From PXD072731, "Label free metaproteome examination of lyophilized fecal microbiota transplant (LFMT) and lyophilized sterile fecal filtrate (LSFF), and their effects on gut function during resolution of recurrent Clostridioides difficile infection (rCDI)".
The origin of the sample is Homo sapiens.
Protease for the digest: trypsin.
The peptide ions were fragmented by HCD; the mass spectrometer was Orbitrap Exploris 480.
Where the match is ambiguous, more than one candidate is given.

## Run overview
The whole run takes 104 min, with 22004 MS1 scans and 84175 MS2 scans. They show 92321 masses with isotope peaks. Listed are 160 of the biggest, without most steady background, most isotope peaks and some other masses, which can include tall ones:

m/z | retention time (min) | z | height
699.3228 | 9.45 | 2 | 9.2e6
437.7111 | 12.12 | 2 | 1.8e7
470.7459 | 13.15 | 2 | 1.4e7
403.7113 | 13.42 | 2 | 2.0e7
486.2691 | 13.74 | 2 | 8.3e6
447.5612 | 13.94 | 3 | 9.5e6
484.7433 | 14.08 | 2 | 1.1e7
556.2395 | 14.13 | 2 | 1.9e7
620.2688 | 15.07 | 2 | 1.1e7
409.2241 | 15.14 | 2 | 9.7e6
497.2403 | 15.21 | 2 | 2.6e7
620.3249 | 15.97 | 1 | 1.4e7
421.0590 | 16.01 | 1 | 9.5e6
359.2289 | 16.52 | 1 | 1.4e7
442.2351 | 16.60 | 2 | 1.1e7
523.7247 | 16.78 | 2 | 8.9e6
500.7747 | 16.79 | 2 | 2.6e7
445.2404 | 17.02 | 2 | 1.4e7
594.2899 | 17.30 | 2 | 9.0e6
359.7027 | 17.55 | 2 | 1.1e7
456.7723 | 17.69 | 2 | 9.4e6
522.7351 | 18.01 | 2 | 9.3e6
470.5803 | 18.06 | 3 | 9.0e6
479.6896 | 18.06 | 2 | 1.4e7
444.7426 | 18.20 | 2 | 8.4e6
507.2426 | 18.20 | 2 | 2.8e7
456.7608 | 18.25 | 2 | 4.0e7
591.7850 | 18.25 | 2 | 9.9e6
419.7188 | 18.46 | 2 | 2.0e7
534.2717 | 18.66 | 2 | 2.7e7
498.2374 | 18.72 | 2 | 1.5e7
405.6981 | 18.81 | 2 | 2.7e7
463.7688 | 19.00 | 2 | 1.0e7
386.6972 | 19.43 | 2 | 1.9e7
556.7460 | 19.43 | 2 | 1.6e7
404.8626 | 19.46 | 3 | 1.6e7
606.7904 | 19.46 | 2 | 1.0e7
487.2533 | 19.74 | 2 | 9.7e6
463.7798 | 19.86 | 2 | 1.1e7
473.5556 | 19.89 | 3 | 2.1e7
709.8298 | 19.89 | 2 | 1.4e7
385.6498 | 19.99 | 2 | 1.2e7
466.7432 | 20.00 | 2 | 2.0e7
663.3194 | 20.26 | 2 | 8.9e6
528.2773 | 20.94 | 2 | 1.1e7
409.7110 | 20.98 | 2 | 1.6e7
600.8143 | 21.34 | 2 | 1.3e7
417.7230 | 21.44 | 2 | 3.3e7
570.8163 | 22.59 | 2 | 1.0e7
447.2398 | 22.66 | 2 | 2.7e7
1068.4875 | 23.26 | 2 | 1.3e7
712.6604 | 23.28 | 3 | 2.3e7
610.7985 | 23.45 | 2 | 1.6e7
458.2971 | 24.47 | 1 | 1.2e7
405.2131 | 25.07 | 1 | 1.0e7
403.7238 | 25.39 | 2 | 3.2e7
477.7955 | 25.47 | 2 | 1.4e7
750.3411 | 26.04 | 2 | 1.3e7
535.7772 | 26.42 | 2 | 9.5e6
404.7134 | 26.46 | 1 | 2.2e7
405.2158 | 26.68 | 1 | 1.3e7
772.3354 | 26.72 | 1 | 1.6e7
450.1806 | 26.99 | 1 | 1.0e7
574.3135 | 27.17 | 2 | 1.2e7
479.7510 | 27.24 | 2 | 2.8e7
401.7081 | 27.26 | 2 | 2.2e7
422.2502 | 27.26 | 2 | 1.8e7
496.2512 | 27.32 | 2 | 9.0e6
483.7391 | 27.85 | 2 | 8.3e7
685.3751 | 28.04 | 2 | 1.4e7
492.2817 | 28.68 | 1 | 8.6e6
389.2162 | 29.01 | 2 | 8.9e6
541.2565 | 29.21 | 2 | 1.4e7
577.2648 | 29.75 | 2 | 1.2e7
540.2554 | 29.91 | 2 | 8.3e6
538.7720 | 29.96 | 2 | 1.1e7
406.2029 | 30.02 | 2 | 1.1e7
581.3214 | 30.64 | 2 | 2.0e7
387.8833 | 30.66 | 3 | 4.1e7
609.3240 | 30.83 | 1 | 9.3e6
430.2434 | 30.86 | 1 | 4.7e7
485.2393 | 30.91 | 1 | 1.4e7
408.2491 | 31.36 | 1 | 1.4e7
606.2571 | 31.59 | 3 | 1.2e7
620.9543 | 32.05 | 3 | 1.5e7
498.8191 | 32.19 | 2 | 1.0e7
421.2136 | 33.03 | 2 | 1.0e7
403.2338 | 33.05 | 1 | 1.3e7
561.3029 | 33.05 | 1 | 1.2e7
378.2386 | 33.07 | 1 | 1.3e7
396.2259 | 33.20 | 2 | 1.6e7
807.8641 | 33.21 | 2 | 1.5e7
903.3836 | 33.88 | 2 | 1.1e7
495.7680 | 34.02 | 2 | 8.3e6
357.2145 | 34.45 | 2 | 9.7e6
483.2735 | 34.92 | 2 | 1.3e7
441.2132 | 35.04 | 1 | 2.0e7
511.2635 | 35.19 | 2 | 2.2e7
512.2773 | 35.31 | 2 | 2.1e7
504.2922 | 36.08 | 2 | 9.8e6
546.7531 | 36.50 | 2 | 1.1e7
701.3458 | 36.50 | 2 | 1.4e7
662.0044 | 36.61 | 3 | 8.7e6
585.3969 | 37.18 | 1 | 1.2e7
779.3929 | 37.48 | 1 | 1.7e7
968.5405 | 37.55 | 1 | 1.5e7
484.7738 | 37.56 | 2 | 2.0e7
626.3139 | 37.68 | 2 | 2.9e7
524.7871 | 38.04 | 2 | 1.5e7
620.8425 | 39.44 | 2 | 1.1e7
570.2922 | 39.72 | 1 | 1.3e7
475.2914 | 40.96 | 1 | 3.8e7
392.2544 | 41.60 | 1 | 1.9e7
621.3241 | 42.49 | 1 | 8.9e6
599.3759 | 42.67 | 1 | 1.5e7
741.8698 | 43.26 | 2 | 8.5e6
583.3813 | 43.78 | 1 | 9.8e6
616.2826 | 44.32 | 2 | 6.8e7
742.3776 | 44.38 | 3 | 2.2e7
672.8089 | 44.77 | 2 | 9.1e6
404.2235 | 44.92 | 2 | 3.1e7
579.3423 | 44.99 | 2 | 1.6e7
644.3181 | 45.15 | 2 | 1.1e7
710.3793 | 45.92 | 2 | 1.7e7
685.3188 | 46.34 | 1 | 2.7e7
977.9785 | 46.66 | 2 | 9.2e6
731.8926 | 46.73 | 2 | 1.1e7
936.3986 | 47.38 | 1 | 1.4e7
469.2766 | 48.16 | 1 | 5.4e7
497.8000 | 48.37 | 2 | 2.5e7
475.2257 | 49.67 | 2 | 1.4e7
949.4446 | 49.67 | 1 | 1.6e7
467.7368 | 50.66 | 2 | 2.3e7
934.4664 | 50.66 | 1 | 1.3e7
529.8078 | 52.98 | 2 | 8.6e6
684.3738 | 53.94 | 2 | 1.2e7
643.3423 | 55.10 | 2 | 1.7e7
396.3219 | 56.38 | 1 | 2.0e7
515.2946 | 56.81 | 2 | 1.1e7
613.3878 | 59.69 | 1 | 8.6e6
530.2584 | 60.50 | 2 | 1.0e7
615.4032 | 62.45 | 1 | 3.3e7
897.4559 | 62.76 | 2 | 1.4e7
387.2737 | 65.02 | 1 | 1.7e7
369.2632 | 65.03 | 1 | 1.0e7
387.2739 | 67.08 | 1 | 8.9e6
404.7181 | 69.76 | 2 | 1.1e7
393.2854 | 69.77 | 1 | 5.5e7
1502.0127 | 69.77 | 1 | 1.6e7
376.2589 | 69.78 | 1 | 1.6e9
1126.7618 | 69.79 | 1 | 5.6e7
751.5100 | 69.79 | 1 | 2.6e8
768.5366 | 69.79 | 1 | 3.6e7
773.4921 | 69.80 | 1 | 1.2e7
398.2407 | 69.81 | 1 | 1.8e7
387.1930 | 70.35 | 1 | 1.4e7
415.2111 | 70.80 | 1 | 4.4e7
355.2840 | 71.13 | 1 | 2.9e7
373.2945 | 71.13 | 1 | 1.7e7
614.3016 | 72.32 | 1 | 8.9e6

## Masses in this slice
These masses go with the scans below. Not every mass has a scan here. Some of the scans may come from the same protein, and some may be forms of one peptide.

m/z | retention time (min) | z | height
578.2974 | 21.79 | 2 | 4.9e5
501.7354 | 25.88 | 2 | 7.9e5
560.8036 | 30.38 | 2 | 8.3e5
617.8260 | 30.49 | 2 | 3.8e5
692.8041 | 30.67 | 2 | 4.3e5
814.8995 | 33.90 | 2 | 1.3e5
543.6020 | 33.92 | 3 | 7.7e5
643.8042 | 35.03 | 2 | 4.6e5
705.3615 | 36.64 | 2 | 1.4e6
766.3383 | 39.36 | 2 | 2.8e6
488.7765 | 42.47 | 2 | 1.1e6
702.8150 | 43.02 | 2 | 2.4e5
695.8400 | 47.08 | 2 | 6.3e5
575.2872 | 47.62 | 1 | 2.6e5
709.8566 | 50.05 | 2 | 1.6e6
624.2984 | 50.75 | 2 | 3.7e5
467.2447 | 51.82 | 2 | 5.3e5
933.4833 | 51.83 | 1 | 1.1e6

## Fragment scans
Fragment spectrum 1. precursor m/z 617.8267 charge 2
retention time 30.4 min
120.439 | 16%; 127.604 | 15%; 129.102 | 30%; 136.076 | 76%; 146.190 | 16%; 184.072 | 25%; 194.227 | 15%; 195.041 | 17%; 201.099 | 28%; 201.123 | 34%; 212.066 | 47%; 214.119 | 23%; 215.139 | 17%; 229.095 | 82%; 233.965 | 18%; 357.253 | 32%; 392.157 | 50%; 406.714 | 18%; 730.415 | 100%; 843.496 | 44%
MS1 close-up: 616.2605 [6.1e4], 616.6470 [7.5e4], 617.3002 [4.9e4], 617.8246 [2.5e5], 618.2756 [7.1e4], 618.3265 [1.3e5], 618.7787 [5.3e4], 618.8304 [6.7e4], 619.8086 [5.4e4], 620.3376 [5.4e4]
Fragment matches: 357.253 (y3 +PLK); 730.415 (y7); 843.496 (y8 +I); 229.095 (b2 +NN); 392.157 (b3 +Y); 129.102 (y1-H2O); 212.066 (b2-NH3); 201.099 (a2); 215.139 (IT internal); 136.076 (immonium Y)
ID: NNYITGTNPLK
Probability: 80%
Alternative assignments: none close

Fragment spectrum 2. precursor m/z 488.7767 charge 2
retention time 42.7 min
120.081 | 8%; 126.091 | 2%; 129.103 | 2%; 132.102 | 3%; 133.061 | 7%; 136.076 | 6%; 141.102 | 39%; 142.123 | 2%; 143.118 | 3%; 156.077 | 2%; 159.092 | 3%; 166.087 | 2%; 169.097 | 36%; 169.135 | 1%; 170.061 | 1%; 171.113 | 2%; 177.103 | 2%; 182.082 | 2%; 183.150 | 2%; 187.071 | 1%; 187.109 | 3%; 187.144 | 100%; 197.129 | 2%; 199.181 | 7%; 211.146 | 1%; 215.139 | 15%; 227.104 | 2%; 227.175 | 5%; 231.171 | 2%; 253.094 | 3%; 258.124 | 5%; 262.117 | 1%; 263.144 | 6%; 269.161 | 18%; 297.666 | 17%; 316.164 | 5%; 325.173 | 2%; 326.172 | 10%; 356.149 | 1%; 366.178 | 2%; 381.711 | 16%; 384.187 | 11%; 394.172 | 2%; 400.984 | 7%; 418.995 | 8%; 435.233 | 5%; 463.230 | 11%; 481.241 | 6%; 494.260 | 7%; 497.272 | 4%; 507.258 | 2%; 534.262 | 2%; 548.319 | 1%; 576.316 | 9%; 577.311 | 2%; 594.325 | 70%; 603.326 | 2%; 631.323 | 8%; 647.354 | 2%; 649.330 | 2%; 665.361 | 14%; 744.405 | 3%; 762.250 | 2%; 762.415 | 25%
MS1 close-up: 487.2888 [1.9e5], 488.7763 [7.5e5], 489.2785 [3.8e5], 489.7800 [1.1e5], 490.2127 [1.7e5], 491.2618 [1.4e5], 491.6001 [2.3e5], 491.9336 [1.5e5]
Fragment matches: 132.102 (y1 +I); 269.161 (y2 +H); 384.187 (y3 +D); 497.272 (y4 +L); 594.325 (y5 +P); 297.666 (y5++); 665.361 (y6 +A); 762.415 (y7 +P); 381.711 (y7++); 215.139 (b2 +TL); 366.178 (y3-H2O); 576.316 (y5-H2O); 647.354 (y6-H2O); 744.405 (y7-H2O); 197.129 (b2-H2O); 187.144 (a2); 141.102 (PA-CO internal); 169.097 (PA internal); 183.150 (LP-CO internal); 211.146 (LP internal); 253.094 (DH internal); 326.172 (PLD internal); 463.230 (PLDH internal); 494.260 (PAPLD internal); 631.323 (PAPLDH internal)
ID: TLPAPLDHI
Probability: 99%
Alternative assignments: none close

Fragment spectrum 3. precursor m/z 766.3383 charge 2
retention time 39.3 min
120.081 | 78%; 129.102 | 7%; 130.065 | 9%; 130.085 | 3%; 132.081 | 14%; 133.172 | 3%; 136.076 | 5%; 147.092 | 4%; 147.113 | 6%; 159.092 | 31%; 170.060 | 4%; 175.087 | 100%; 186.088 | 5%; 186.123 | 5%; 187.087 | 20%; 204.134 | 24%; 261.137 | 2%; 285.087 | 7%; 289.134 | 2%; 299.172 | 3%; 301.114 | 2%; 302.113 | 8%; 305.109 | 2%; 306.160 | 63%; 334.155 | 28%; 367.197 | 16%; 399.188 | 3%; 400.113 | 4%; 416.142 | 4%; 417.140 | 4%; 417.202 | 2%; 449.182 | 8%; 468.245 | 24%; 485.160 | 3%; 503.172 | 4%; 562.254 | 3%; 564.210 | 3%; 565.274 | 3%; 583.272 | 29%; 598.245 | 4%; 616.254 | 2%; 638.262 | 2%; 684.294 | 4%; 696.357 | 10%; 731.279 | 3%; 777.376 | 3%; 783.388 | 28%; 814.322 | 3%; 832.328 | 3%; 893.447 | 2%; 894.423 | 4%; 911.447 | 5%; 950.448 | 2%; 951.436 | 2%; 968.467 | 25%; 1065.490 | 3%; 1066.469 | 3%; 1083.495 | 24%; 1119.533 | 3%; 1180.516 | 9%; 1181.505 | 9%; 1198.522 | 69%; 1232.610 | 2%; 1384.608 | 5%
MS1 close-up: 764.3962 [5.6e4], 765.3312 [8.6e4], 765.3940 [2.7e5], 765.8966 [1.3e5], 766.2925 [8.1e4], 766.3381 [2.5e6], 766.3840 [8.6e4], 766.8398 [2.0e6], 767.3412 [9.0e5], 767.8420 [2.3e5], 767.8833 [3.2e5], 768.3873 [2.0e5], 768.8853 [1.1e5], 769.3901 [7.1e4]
Fragment matches: 147.113 (y1 +K); 204.134 (y2 +G); 367.197 (y3 +Y); 468.245 (y4 +T); 583.272 (y5 +D); 696.357 (y6 +I); 783.388 (y7 +S); 911.447 (y8 +Q); 968.467 (y9 +G); 1083.495 (y10 +D); 1198.522 (y11 +D); 1384.608 (y12 +W); 334.155 (b2 +FW); 449.182 (b3 +D); 564.210 (b4 +D); 129.102 (y1-H2O); 130.085 (y1-NH3); 186.123 (y2-H2O); 894.423 (y8-NH3); 951.436 (y9-NH3); 1065.490 (y10-H2O); 1066.469 (y10-NH3); 1180.516 (y11-H2O); 1181.505 (y11-NH3); 684.294 (y12-NH3++); 731.279 (b6-H2O); 306.160 (a2); 186.088 (GQ internal); 301.114 (DGQ internal); 302.113 (WD internal); 416.142 (DDGQ internal); 417.140 (WDD internal); 120.081 (immonium F); 136.076 (immonium Y); 159.092 (immonium W)
ID: FWDDGQSIDTYGK
Probability: 99%
Alternative assignments: none close

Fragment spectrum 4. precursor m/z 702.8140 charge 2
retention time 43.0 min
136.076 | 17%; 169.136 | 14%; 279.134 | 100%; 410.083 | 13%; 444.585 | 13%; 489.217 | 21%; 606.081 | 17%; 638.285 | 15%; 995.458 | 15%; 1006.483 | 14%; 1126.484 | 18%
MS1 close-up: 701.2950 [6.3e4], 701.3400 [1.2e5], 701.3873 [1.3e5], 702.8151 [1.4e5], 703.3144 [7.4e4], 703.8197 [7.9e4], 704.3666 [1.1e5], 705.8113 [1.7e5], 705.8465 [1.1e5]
Fragment matches: 279.134 (y2 +PY); 638.285 (b6); 995.458 (b9 +PPY); 1126.484 (b10 +M); 489.217 (PPYM internal); 136.076 (immonium Y)
ID: DASLNHPPYMPY
Probability: 80%
Alternative assignments: none close

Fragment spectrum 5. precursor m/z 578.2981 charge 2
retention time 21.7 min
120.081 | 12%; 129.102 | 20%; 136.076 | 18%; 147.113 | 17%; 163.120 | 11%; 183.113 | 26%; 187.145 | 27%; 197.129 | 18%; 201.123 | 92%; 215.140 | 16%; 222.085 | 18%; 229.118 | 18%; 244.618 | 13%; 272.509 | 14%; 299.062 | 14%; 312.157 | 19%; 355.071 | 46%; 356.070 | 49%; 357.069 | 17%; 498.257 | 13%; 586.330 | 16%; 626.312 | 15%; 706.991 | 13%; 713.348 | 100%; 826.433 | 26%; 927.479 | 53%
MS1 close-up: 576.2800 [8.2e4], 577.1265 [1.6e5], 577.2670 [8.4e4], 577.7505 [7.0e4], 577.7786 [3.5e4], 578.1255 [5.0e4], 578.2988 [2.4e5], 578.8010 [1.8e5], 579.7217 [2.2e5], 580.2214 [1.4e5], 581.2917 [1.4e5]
Fragment matches: 147.113 (y1 +K); 498.257 (y4 +STY); 626.312 (y5 +Q); 713.348 (y6 +S); 826.433 (y7 +I); 927.479 (y8 +T); 229.118 (b2 +EV); 129.102 (y1-H2O); 312.157 (b3-H2O); 201.123 (a2); 187.145 (TI-CO internal); 197.129 (TI-H2O internal); 215.140 (TI internal); 136.076 (immonium Y)
ID: EVTISQSTYK
Probability: 99%
Alternative assignments: none close

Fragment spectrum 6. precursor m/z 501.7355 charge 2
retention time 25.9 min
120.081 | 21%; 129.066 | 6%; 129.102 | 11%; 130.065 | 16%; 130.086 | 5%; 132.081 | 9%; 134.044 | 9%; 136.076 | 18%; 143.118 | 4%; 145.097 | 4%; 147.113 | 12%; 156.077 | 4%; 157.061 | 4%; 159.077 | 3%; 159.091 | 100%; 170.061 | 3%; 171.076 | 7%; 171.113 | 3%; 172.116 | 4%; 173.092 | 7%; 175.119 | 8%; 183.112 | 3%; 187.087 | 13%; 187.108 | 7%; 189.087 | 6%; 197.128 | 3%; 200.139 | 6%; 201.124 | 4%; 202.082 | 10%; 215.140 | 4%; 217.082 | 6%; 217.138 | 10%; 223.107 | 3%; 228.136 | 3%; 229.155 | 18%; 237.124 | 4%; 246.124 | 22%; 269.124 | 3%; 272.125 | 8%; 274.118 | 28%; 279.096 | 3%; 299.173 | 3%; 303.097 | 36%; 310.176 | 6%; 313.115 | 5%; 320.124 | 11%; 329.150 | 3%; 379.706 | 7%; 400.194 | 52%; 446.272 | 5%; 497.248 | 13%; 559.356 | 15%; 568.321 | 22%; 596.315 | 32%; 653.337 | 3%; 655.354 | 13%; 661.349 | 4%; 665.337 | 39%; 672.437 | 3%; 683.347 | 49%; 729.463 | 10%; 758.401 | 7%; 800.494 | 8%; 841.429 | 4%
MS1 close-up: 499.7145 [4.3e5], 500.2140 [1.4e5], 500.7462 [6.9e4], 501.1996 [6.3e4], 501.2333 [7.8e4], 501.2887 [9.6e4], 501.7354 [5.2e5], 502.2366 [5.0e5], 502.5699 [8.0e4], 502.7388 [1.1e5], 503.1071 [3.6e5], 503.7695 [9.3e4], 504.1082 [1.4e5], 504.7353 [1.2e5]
Fragment matches: 134.044 (y1 +D); 320.124 (y2 +W); 400.194 (b3 +RQD); 497.248 (b4 +P); 596.315 (b5 +V); 683.347 (b6 +S); 665.337 (b6-H2O); 568.321 (a5); 655.354 (a6); 159.091 (immonium W)
ID: RQDPVSWD
Probability: 95%
Alternative assignments: none close

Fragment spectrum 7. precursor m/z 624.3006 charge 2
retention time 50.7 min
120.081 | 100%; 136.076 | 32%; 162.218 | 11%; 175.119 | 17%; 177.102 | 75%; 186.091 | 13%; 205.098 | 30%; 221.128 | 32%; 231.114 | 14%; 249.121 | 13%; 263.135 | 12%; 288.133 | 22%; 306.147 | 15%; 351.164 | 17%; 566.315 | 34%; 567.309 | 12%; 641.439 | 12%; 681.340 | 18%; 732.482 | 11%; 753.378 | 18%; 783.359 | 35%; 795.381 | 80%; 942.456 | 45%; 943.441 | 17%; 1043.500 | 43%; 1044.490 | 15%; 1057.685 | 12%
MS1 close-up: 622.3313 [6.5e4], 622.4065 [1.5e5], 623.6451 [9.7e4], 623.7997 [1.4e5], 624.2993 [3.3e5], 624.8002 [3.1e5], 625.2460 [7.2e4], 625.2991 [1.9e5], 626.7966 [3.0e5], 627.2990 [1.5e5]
Fragment matches: 175.119 (y1 +R); 566.315 (y4 +MFI); 681.340 (y5 +D); 795.381 (y6 +N); 942.456 (y7 +F); 1043.500 (y8 +T); 205.098 (b2 +GF); 306.147 (b3 +T); 288.133 (b3-H2O); 177.102 (a2); 120.081 (immonium F)
ID: GFTFNDMFIR
Probability: 90%
Alternative assignments: none close

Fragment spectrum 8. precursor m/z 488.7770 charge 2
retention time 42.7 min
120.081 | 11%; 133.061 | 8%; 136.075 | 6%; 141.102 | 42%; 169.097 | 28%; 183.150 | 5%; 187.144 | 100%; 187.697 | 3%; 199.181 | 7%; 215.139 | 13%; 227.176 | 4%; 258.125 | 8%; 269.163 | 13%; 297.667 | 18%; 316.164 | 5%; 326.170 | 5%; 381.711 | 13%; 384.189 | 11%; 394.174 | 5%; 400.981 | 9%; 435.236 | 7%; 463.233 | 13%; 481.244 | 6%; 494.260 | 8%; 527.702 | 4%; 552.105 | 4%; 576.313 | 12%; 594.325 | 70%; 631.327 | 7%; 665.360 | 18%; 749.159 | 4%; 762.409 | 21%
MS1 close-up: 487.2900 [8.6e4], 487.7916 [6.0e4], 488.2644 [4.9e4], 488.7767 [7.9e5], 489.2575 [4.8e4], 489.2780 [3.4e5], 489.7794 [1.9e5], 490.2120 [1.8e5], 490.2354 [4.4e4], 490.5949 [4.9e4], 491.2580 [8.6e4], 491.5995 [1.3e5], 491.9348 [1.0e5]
The same precursor as scan 2 and at about the same time. Shared peaks include that scan's b2, y2, y3, y5, y5++, y6, y7 and y7++.
Fragment matches: 269.163 (y2 +HI); 384.189 (y3 +D); 594.325 (y5 +PL); 297.667 (y5++); 665.360 (y6 +A); 762.409 (y7 +P); 381.711 (y7++); 215.139 (b2 +TL); 576.313 (y5-H2O); 187.144 (a2); 141.102 (PA-CO internal); 169.097 (PA internal); 326.170 (PLD internal); 463.233 (PLDH internal); 494.260 (PAPLD internal)
ID: TLPAPLDHI
Probability: 99%
Alternative assignments: none close

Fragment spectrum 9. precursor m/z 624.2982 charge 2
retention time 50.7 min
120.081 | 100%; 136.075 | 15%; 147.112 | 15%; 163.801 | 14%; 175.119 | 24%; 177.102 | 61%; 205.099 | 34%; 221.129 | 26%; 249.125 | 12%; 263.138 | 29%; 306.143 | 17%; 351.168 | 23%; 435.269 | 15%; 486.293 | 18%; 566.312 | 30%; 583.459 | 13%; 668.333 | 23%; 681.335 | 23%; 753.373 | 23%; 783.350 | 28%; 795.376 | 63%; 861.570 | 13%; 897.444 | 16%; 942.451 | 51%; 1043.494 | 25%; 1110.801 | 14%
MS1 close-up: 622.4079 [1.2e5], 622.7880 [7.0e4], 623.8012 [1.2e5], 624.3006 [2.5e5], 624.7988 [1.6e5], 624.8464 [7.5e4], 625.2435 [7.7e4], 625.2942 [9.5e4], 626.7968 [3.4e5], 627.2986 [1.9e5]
The same precursor as scan 7 and at about the same time. The peaks in common include that scan's b2, b3, y1, y4, y5, y6, y7 and y8.
Fragment matches: 175.119 (y1 +R); 435.269 (y3 +FI); 566.312 (y4 +M); 681.335 (y5 +D); 795.376 (y6 +N); 942.451 (y7 +F); 1043.494 (y8 +T); 205.099 (b2 +GF); 306.143 (b3 +T); 177.102 (a2); 120.081 (immonium F)
ID: GFTFNDMFIR
Probability: 99%
Alternative assignments: none close

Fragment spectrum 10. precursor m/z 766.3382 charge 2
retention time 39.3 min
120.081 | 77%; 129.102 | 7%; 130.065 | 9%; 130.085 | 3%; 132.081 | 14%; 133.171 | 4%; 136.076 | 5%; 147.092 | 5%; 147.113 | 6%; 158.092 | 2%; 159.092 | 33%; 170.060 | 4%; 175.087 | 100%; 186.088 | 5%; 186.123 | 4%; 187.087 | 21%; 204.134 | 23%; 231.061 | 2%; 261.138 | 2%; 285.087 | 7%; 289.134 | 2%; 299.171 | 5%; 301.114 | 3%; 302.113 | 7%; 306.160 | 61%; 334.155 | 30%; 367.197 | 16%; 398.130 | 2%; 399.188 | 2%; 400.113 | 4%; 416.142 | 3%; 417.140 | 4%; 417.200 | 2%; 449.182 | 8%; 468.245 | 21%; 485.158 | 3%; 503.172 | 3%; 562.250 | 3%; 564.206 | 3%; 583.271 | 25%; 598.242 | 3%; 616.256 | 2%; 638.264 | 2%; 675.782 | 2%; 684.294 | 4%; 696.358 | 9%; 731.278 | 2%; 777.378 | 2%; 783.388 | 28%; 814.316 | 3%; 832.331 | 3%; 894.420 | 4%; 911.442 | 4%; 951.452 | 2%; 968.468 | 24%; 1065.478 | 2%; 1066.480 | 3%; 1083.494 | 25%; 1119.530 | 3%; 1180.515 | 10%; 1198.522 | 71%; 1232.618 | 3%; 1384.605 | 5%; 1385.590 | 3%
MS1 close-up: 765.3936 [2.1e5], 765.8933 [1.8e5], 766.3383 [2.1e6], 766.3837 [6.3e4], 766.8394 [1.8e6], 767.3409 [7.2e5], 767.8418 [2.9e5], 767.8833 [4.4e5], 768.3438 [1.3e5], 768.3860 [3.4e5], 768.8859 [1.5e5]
Same precursor as scan 3 and at about the same time. Recurring here: that scan's y5, y6, y7, y8, y9, y10, y11 and y12.
Fragment matches: 147.113 (y1 +K); 204.134 (y2 +G); 367.197 (y3 +Y); 468.245 (y4 +T); 583.271 (y5 +D); 696.358 (y6 +I); 783.388 (y7 +S); 911.442 (y8 +Q); 968.468 (y9 +G); 1083.494 (y10 +D); 1198.522 (y11 +D); 1384.605 (y12 +W); 334.155 (b2 +FW); 449.182 (b3 +D); 564.206 (b4 +D); 129.102 (y1-H2O); 130.085 (y1-NH3); 186.123 (y2-H2O); 894.420 (y8-NH3); 1065.478 (y10-H2O); 1180.515 (y11-H2O); 684.294 (y12-NH3++); 731.278 (b6-H2O); 306.160 (a2); 158.092 (GQ-CO internal); 186.088 (GQ internal); 231.061 (DD internal); 301.114 (DGQ internal); 302.113 (WD internal); 416.142 (DDGQ internal); 417.140 (WDD internal); 417.200 (SIDT internal); 120.081 (immonium F); 136.076 (immonium Y); 159.092 (immonium W); 1066.480 (y10-H2O 13C)
ID: FWDDGQSIDTYGK
Probability: 99%
Alternative assignments: none close

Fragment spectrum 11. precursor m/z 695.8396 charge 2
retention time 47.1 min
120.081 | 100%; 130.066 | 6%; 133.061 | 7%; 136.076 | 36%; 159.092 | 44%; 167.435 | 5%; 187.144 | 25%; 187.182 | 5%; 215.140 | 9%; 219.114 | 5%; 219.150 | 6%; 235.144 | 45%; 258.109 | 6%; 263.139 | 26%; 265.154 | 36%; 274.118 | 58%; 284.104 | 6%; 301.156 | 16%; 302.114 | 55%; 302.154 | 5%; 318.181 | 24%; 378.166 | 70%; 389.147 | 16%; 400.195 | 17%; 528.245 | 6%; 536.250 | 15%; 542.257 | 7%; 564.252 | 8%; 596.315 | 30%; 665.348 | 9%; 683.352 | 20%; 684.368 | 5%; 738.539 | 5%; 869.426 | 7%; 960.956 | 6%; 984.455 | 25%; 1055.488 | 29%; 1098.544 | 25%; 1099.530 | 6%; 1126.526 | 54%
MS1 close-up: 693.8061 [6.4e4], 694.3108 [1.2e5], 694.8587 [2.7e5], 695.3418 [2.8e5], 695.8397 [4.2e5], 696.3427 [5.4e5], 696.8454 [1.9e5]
Against scan 6, the neutral mass is about 388.21 Da heavier. The peaks in common include that scan's b3, b5 and b6.
Fragment matches: 265.154 (y2 +FV); 400.195 (b3 +RQD); 596.315 (b5 +PV); 683.352 (b6 +S); 869.426 (b7 +W); 984.455 (b8 +D); 1055.488 (b9 +A); 528.245 (b9++); 1126.526 (b10 +A); 318.181 (y3-H2O); 219.114 (AF internal); 258.109 (DAA internal); 274.118 (SW internal); 302.114 (WD internal); 389.147 (SWD internal); 120.081 (immonium F); 159.092 (immonium W)
ID: RQDPVSWDAAFV
Probability: 99%
Alternative assignments: none close

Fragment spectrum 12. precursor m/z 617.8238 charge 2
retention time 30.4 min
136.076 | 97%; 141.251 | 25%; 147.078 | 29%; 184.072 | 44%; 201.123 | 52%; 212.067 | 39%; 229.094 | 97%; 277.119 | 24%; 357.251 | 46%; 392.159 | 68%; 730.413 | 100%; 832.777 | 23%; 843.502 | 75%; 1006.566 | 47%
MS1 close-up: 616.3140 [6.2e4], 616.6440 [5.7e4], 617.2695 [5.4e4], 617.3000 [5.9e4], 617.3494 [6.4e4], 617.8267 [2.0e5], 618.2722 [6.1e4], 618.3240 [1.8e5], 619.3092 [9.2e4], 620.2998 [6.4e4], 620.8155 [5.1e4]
Fragment matches: 357.251 (y3 +PLK); 730.413 (y7); 843.502 (y8 +I); 1006.566 (y9 +Y); 229.094 (b2 +NN); 392.159 (b3 +Y); 212.067 (b2-NH3); 136.076 (immonium Y)
ID: NNYITGTNPLK
Probability: 90%
Alternative assignments: none close

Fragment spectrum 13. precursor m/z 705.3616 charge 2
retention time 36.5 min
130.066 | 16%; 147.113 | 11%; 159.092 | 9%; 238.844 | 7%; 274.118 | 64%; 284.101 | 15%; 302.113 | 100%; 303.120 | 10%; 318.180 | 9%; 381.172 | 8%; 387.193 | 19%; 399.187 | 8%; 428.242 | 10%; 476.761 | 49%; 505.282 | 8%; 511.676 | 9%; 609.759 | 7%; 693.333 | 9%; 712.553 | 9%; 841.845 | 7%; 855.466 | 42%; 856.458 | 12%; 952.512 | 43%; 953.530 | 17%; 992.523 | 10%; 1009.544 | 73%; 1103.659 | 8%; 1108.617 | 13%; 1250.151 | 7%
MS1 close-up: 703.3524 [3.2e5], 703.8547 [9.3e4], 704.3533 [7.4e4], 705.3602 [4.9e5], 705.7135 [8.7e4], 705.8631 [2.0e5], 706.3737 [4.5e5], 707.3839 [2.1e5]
Fragment matches: 147.113 (y1 +K); 855.466 (y8); 428.242 (y8++); 952.512 (y9 +P); 476.761 (y9++); 1009.544 (y10 +G); 505.282 (y10++); 1108.617 (y11 +V); 302.113 (b2 +DW); 992.523 (y10-NH3); 284.101 (b2-H2O); 274.118 (a2); 159.092 (immonium W)
ID: DWVGPPNNNGVIK
Probability: 90%
Alternative assignments: none close

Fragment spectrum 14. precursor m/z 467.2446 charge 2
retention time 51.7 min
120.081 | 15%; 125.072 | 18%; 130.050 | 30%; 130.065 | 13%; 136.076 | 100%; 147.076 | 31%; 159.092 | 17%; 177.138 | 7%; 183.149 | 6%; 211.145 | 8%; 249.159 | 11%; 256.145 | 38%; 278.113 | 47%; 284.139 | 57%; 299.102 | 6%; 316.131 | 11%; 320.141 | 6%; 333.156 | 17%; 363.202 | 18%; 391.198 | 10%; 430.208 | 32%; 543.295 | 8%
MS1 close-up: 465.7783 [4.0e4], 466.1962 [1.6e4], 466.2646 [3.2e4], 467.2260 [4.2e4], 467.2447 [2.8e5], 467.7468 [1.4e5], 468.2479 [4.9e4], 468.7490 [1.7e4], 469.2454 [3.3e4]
Fragment matches: 147.076 (y1 +Q); 333.156 (y2 +W); 430.208 (y3 +P); 543.295 (y4 +L); 278.113 (b3 +GGY); 391.198 (b4 +I); 130.050 (y1-NH3); 316.131 (y2-NH3); 363.202 (a4); 183.149 (LP-CO internal); 211.145 (LP internal); 256.145 (PW-CO internal); 284.139 (PW internal); 136.076 (immonium Y); 159.092 (immonium W)
ID: GGYILPWQ
Probability: 99%
Alternative assignments: none close

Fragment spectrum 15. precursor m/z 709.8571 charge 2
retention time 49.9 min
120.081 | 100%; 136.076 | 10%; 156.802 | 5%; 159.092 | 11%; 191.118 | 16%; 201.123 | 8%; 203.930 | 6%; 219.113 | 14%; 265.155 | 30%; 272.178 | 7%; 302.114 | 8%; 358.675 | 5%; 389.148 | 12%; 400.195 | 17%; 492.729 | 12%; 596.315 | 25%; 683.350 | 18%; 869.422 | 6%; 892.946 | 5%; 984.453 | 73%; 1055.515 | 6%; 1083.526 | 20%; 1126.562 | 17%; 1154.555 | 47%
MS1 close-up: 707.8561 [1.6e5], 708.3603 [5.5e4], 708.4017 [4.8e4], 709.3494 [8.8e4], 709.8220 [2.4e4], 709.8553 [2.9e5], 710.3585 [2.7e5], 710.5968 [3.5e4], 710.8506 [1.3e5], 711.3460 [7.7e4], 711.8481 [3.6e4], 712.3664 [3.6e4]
Compared with scan 6, the neutral mass is about 416.24 Da heavier. Shared peaks include scan 6's b3, b5 and b6.
Fragment matches: 265.155 (y2 +FV); 400.195 (b3 +RQD); 596.315 (b5 +PV); 683.350 (b6 +S); 869.422 (b7 +W); 984.453 (b8 +D); 492.729 (b8++); 1083.526 (b9 +V); 1154.555 (b10 +A); 1126.562 (a10); 191.118 (AF-CO internal); 219.113 (AF internal); 302.114 (WD internal); 389.148 (SWD internal); 120.081 (immonium F); 159.092 (immonium W)
ID: RQDPVSWDVAFV
Probability: 99%
Alternative assignments: none close

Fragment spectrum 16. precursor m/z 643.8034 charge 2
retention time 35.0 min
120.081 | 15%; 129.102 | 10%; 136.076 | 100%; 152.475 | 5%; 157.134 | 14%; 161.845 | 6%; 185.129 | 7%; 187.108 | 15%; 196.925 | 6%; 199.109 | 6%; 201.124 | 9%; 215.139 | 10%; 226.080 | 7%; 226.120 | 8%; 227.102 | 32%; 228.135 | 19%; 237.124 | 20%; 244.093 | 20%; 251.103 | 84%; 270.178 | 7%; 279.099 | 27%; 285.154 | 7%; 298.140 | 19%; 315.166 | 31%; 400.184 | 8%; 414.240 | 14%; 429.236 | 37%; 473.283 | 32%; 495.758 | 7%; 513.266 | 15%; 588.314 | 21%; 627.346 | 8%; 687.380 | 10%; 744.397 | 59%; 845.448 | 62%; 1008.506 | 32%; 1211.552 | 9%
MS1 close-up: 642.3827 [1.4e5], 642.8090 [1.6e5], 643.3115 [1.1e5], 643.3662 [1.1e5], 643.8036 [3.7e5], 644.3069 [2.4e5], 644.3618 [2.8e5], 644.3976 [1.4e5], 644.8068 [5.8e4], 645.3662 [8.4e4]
Fragment matches: 473.283 (y4); 588.314 (y5 +D); 687.380 (y6 +V); 744.397 (y7 +G); 845.448 (y8 +T); 1008.506 (y9 +Y); 279.099 (b2 +DY); 495.758 (y9-H2O++); 251.103 (a2); 228.135 (IN internal); 136.076 (immonium Y)
ID: DYYTGVDINAR
Probability: 99%
Alternative assignments: none close

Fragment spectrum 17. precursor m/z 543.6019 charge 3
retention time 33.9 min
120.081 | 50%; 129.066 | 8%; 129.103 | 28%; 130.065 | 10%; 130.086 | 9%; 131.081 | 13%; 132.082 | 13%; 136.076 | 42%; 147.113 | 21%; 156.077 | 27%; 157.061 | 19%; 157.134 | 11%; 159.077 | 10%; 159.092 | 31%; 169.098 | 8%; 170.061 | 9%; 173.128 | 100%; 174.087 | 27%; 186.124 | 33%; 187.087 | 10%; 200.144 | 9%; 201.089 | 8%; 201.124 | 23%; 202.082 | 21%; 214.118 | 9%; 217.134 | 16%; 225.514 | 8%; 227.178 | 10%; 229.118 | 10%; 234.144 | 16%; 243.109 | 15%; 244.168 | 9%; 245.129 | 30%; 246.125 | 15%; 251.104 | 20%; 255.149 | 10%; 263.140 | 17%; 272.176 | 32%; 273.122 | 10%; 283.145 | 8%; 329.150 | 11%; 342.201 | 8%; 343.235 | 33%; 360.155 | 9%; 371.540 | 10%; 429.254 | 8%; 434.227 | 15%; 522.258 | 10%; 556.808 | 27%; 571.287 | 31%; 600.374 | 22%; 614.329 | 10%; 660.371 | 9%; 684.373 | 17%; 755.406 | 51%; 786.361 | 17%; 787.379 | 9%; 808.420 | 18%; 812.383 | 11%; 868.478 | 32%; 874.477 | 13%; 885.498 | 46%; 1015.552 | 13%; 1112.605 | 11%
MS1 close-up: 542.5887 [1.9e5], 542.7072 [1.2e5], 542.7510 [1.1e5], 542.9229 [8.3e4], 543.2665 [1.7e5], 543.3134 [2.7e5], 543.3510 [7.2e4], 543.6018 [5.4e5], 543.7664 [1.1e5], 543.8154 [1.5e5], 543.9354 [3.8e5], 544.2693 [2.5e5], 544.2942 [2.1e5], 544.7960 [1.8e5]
Fragment matches: 147.113 (y1 +K); 234.144 (y2 +S); 434.227 (y4 +AE); 571.287 (y5 +H); 684.373 (y6 +I); 755.406 (y7 +A); 868.478 (y8 +I); 1015.552 (y9 +F); 1112.605 (y10 +P); 556.808 (y10++); 614.329 (y11++ +D); 202.082 (b2 +NS); 273.122 (b3 +A); 129.103 (y1-H2O); 130.086 (y1-NH3); 174.087 (a2); 245.129 (a3); 360.155 (DPF internal); 429.254 (PFIA internal); 120.081 (immonium F)
ID: NSAEDPFIAIHAESK
Probability: 99%
Alternative assignments: none close

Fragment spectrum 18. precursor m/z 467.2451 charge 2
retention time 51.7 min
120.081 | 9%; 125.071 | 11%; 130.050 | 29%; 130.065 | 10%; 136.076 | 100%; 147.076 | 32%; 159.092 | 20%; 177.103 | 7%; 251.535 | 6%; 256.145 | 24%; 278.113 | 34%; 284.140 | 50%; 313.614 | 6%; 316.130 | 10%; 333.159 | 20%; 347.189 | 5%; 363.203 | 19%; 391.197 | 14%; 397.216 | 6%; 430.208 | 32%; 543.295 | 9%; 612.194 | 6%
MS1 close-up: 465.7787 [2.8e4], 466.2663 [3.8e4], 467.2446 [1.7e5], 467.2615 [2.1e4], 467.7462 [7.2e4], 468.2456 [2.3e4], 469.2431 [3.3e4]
Same precursor as scan 14 and at about the same time. Shared peaks include that scan's b3, b4, y1, y2, y3 and y4.
Fragment matches: 147.076 (y1 +Q); 333.159 (y2 +W); 430.208 (y3 +P); 543.295 (y4 +L); 278.113 (b3 +GGY); 391.197 (b4 +I); 130.050 (y1-NH3); 316.130 (y2-NH3); 363.203 (a4); 256.145 (PW-CO internal); 284.140 (PW internal); 136.076 (immonium Y); 159.092 (immonium W)
ID: GGYILPWQ
Probability: 99%
Alternative assignments: none close

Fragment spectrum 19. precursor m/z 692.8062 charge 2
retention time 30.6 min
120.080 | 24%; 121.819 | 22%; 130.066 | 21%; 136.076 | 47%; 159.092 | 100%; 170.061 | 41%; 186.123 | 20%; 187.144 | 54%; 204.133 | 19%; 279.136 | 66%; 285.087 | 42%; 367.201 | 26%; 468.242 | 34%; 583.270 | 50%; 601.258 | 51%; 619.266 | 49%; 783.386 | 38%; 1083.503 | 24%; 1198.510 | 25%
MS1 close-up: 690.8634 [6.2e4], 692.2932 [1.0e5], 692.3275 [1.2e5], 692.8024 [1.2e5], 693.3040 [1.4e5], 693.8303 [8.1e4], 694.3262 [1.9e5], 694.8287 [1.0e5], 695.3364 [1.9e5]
Relative to scan 10, this peptide measures about 147.06 Da lighter. The peaks in common include that scan's y2, y3, y4, y5, y7, y10 and y11.
Fragment matches: 204.133 (y2 +GK); 367.201 (y3 +Y); 468.242 (y4 +T); 583.270 (y5 +D); 783.386 (y7 +SI); 1083.503 (y10 +DGQ); 1198.510 (y11 +D); 186.123 (y2-H2O); 136.076 (immonium Y); 159.092 (immonium W)
ID: WDDGQSIDTYGK
Probability: 99%
Alternative assignments: none close

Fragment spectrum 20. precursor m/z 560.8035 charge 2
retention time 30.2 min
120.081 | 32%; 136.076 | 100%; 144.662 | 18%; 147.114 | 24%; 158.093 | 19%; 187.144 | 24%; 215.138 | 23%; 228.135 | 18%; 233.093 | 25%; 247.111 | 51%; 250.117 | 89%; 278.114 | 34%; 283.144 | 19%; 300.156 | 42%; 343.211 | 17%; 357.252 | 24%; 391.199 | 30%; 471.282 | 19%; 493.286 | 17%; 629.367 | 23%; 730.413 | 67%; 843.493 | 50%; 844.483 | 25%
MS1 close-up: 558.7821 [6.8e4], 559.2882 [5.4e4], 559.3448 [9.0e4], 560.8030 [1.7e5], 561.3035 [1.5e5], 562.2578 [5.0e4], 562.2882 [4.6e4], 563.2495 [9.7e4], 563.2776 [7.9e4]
Compared with scan 12, this peptide measures about 114.04 Da lighter. Shared peaks include that scan's y3, y7 and y8. Shifted by that mass: scan 12's b3 to 278.114 (b2 here).
Fragment matches: 147.114 (y1 +K); 357.252 (y3 +PL); 629.367 (y6 +GTN); 730.413 (y7 +T); 843.493 (y8 +I); 278.114 (b2 +NY); 391.199 (b3 +I); 250.117 (a2); 187.144 (IT-CO internal); 215.138 (IT internal); 136.076 (immonium Y)
ID: NYITGTNPLK
Probability: 99%
Alternative assignments: none close

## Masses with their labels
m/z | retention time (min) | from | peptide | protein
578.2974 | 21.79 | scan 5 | EVTISQSTYK | MGAM
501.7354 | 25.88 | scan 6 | RQDPVSWD | MGAM
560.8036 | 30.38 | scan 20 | NYITGTNPLK | MGAM
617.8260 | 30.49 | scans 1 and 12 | NNYITGTNPLK | MGAM
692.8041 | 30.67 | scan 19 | WDDGQSIDTYGK | MGAM
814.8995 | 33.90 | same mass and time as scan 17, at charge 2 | NSAEDPFIAIHAESK | AMY2A (or a close relative)
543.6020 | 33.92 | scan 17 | NSAEDPFIAIHAESK | AMY2A (or a close relative)
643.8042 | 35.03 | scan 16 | DYYTGVDINAR | MGAM
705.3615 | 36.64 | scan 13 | DWVGPPNNNGVIK | AMY2A (or a close relative)
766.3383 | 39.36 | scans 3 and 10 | FWDDGQSIDTYGK | MGAM
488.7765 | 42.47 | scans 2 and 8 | TLPAPLDHI | MGAM
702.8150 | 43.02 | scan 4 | DASLNHPPYMPY (uncertain) | MGAM, if the peptide is right
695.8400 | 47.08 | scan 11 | RQDPVSWDAAFV | MGAM
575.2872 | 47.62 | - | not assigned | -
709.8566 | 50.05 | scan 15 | RQDPVSWDVAFV | MGAM
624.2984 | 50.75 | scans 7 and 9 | GFTFNDMFIR | MGAM
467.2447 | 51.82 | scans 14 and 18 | GGYILPWQ | MGAM (or a close relative)
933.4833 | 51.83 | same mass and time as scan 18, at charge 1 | GGYILPWQ | MGAM (or a close relative)

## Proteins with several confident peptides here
- Scans 2, 3, 5, 6, 7, 8, 9, 10, 11, 12, 14, 15, 16, 18, 19 and 20: 12 peptides of Maltase-glucoamylase (MGAM, O43451). These scans cover residues 1591-1602, 1684-1694, 1699-1707, 1713-1720, 1779-1788, 2008-2017, 2487-2498, 2647-2659 and 2681-2691 of its 2753 residues. 1 of the peptides could also come from a close relative. Scans 1 and 4 may belong here too.
- Scans 13 and 17: 2 peptides of Pancreatic alpha-amylase (AMY2A, P04746). These scans cover residues 371-383 and 496-510 of its 511 residues. Each could also come from a close relative.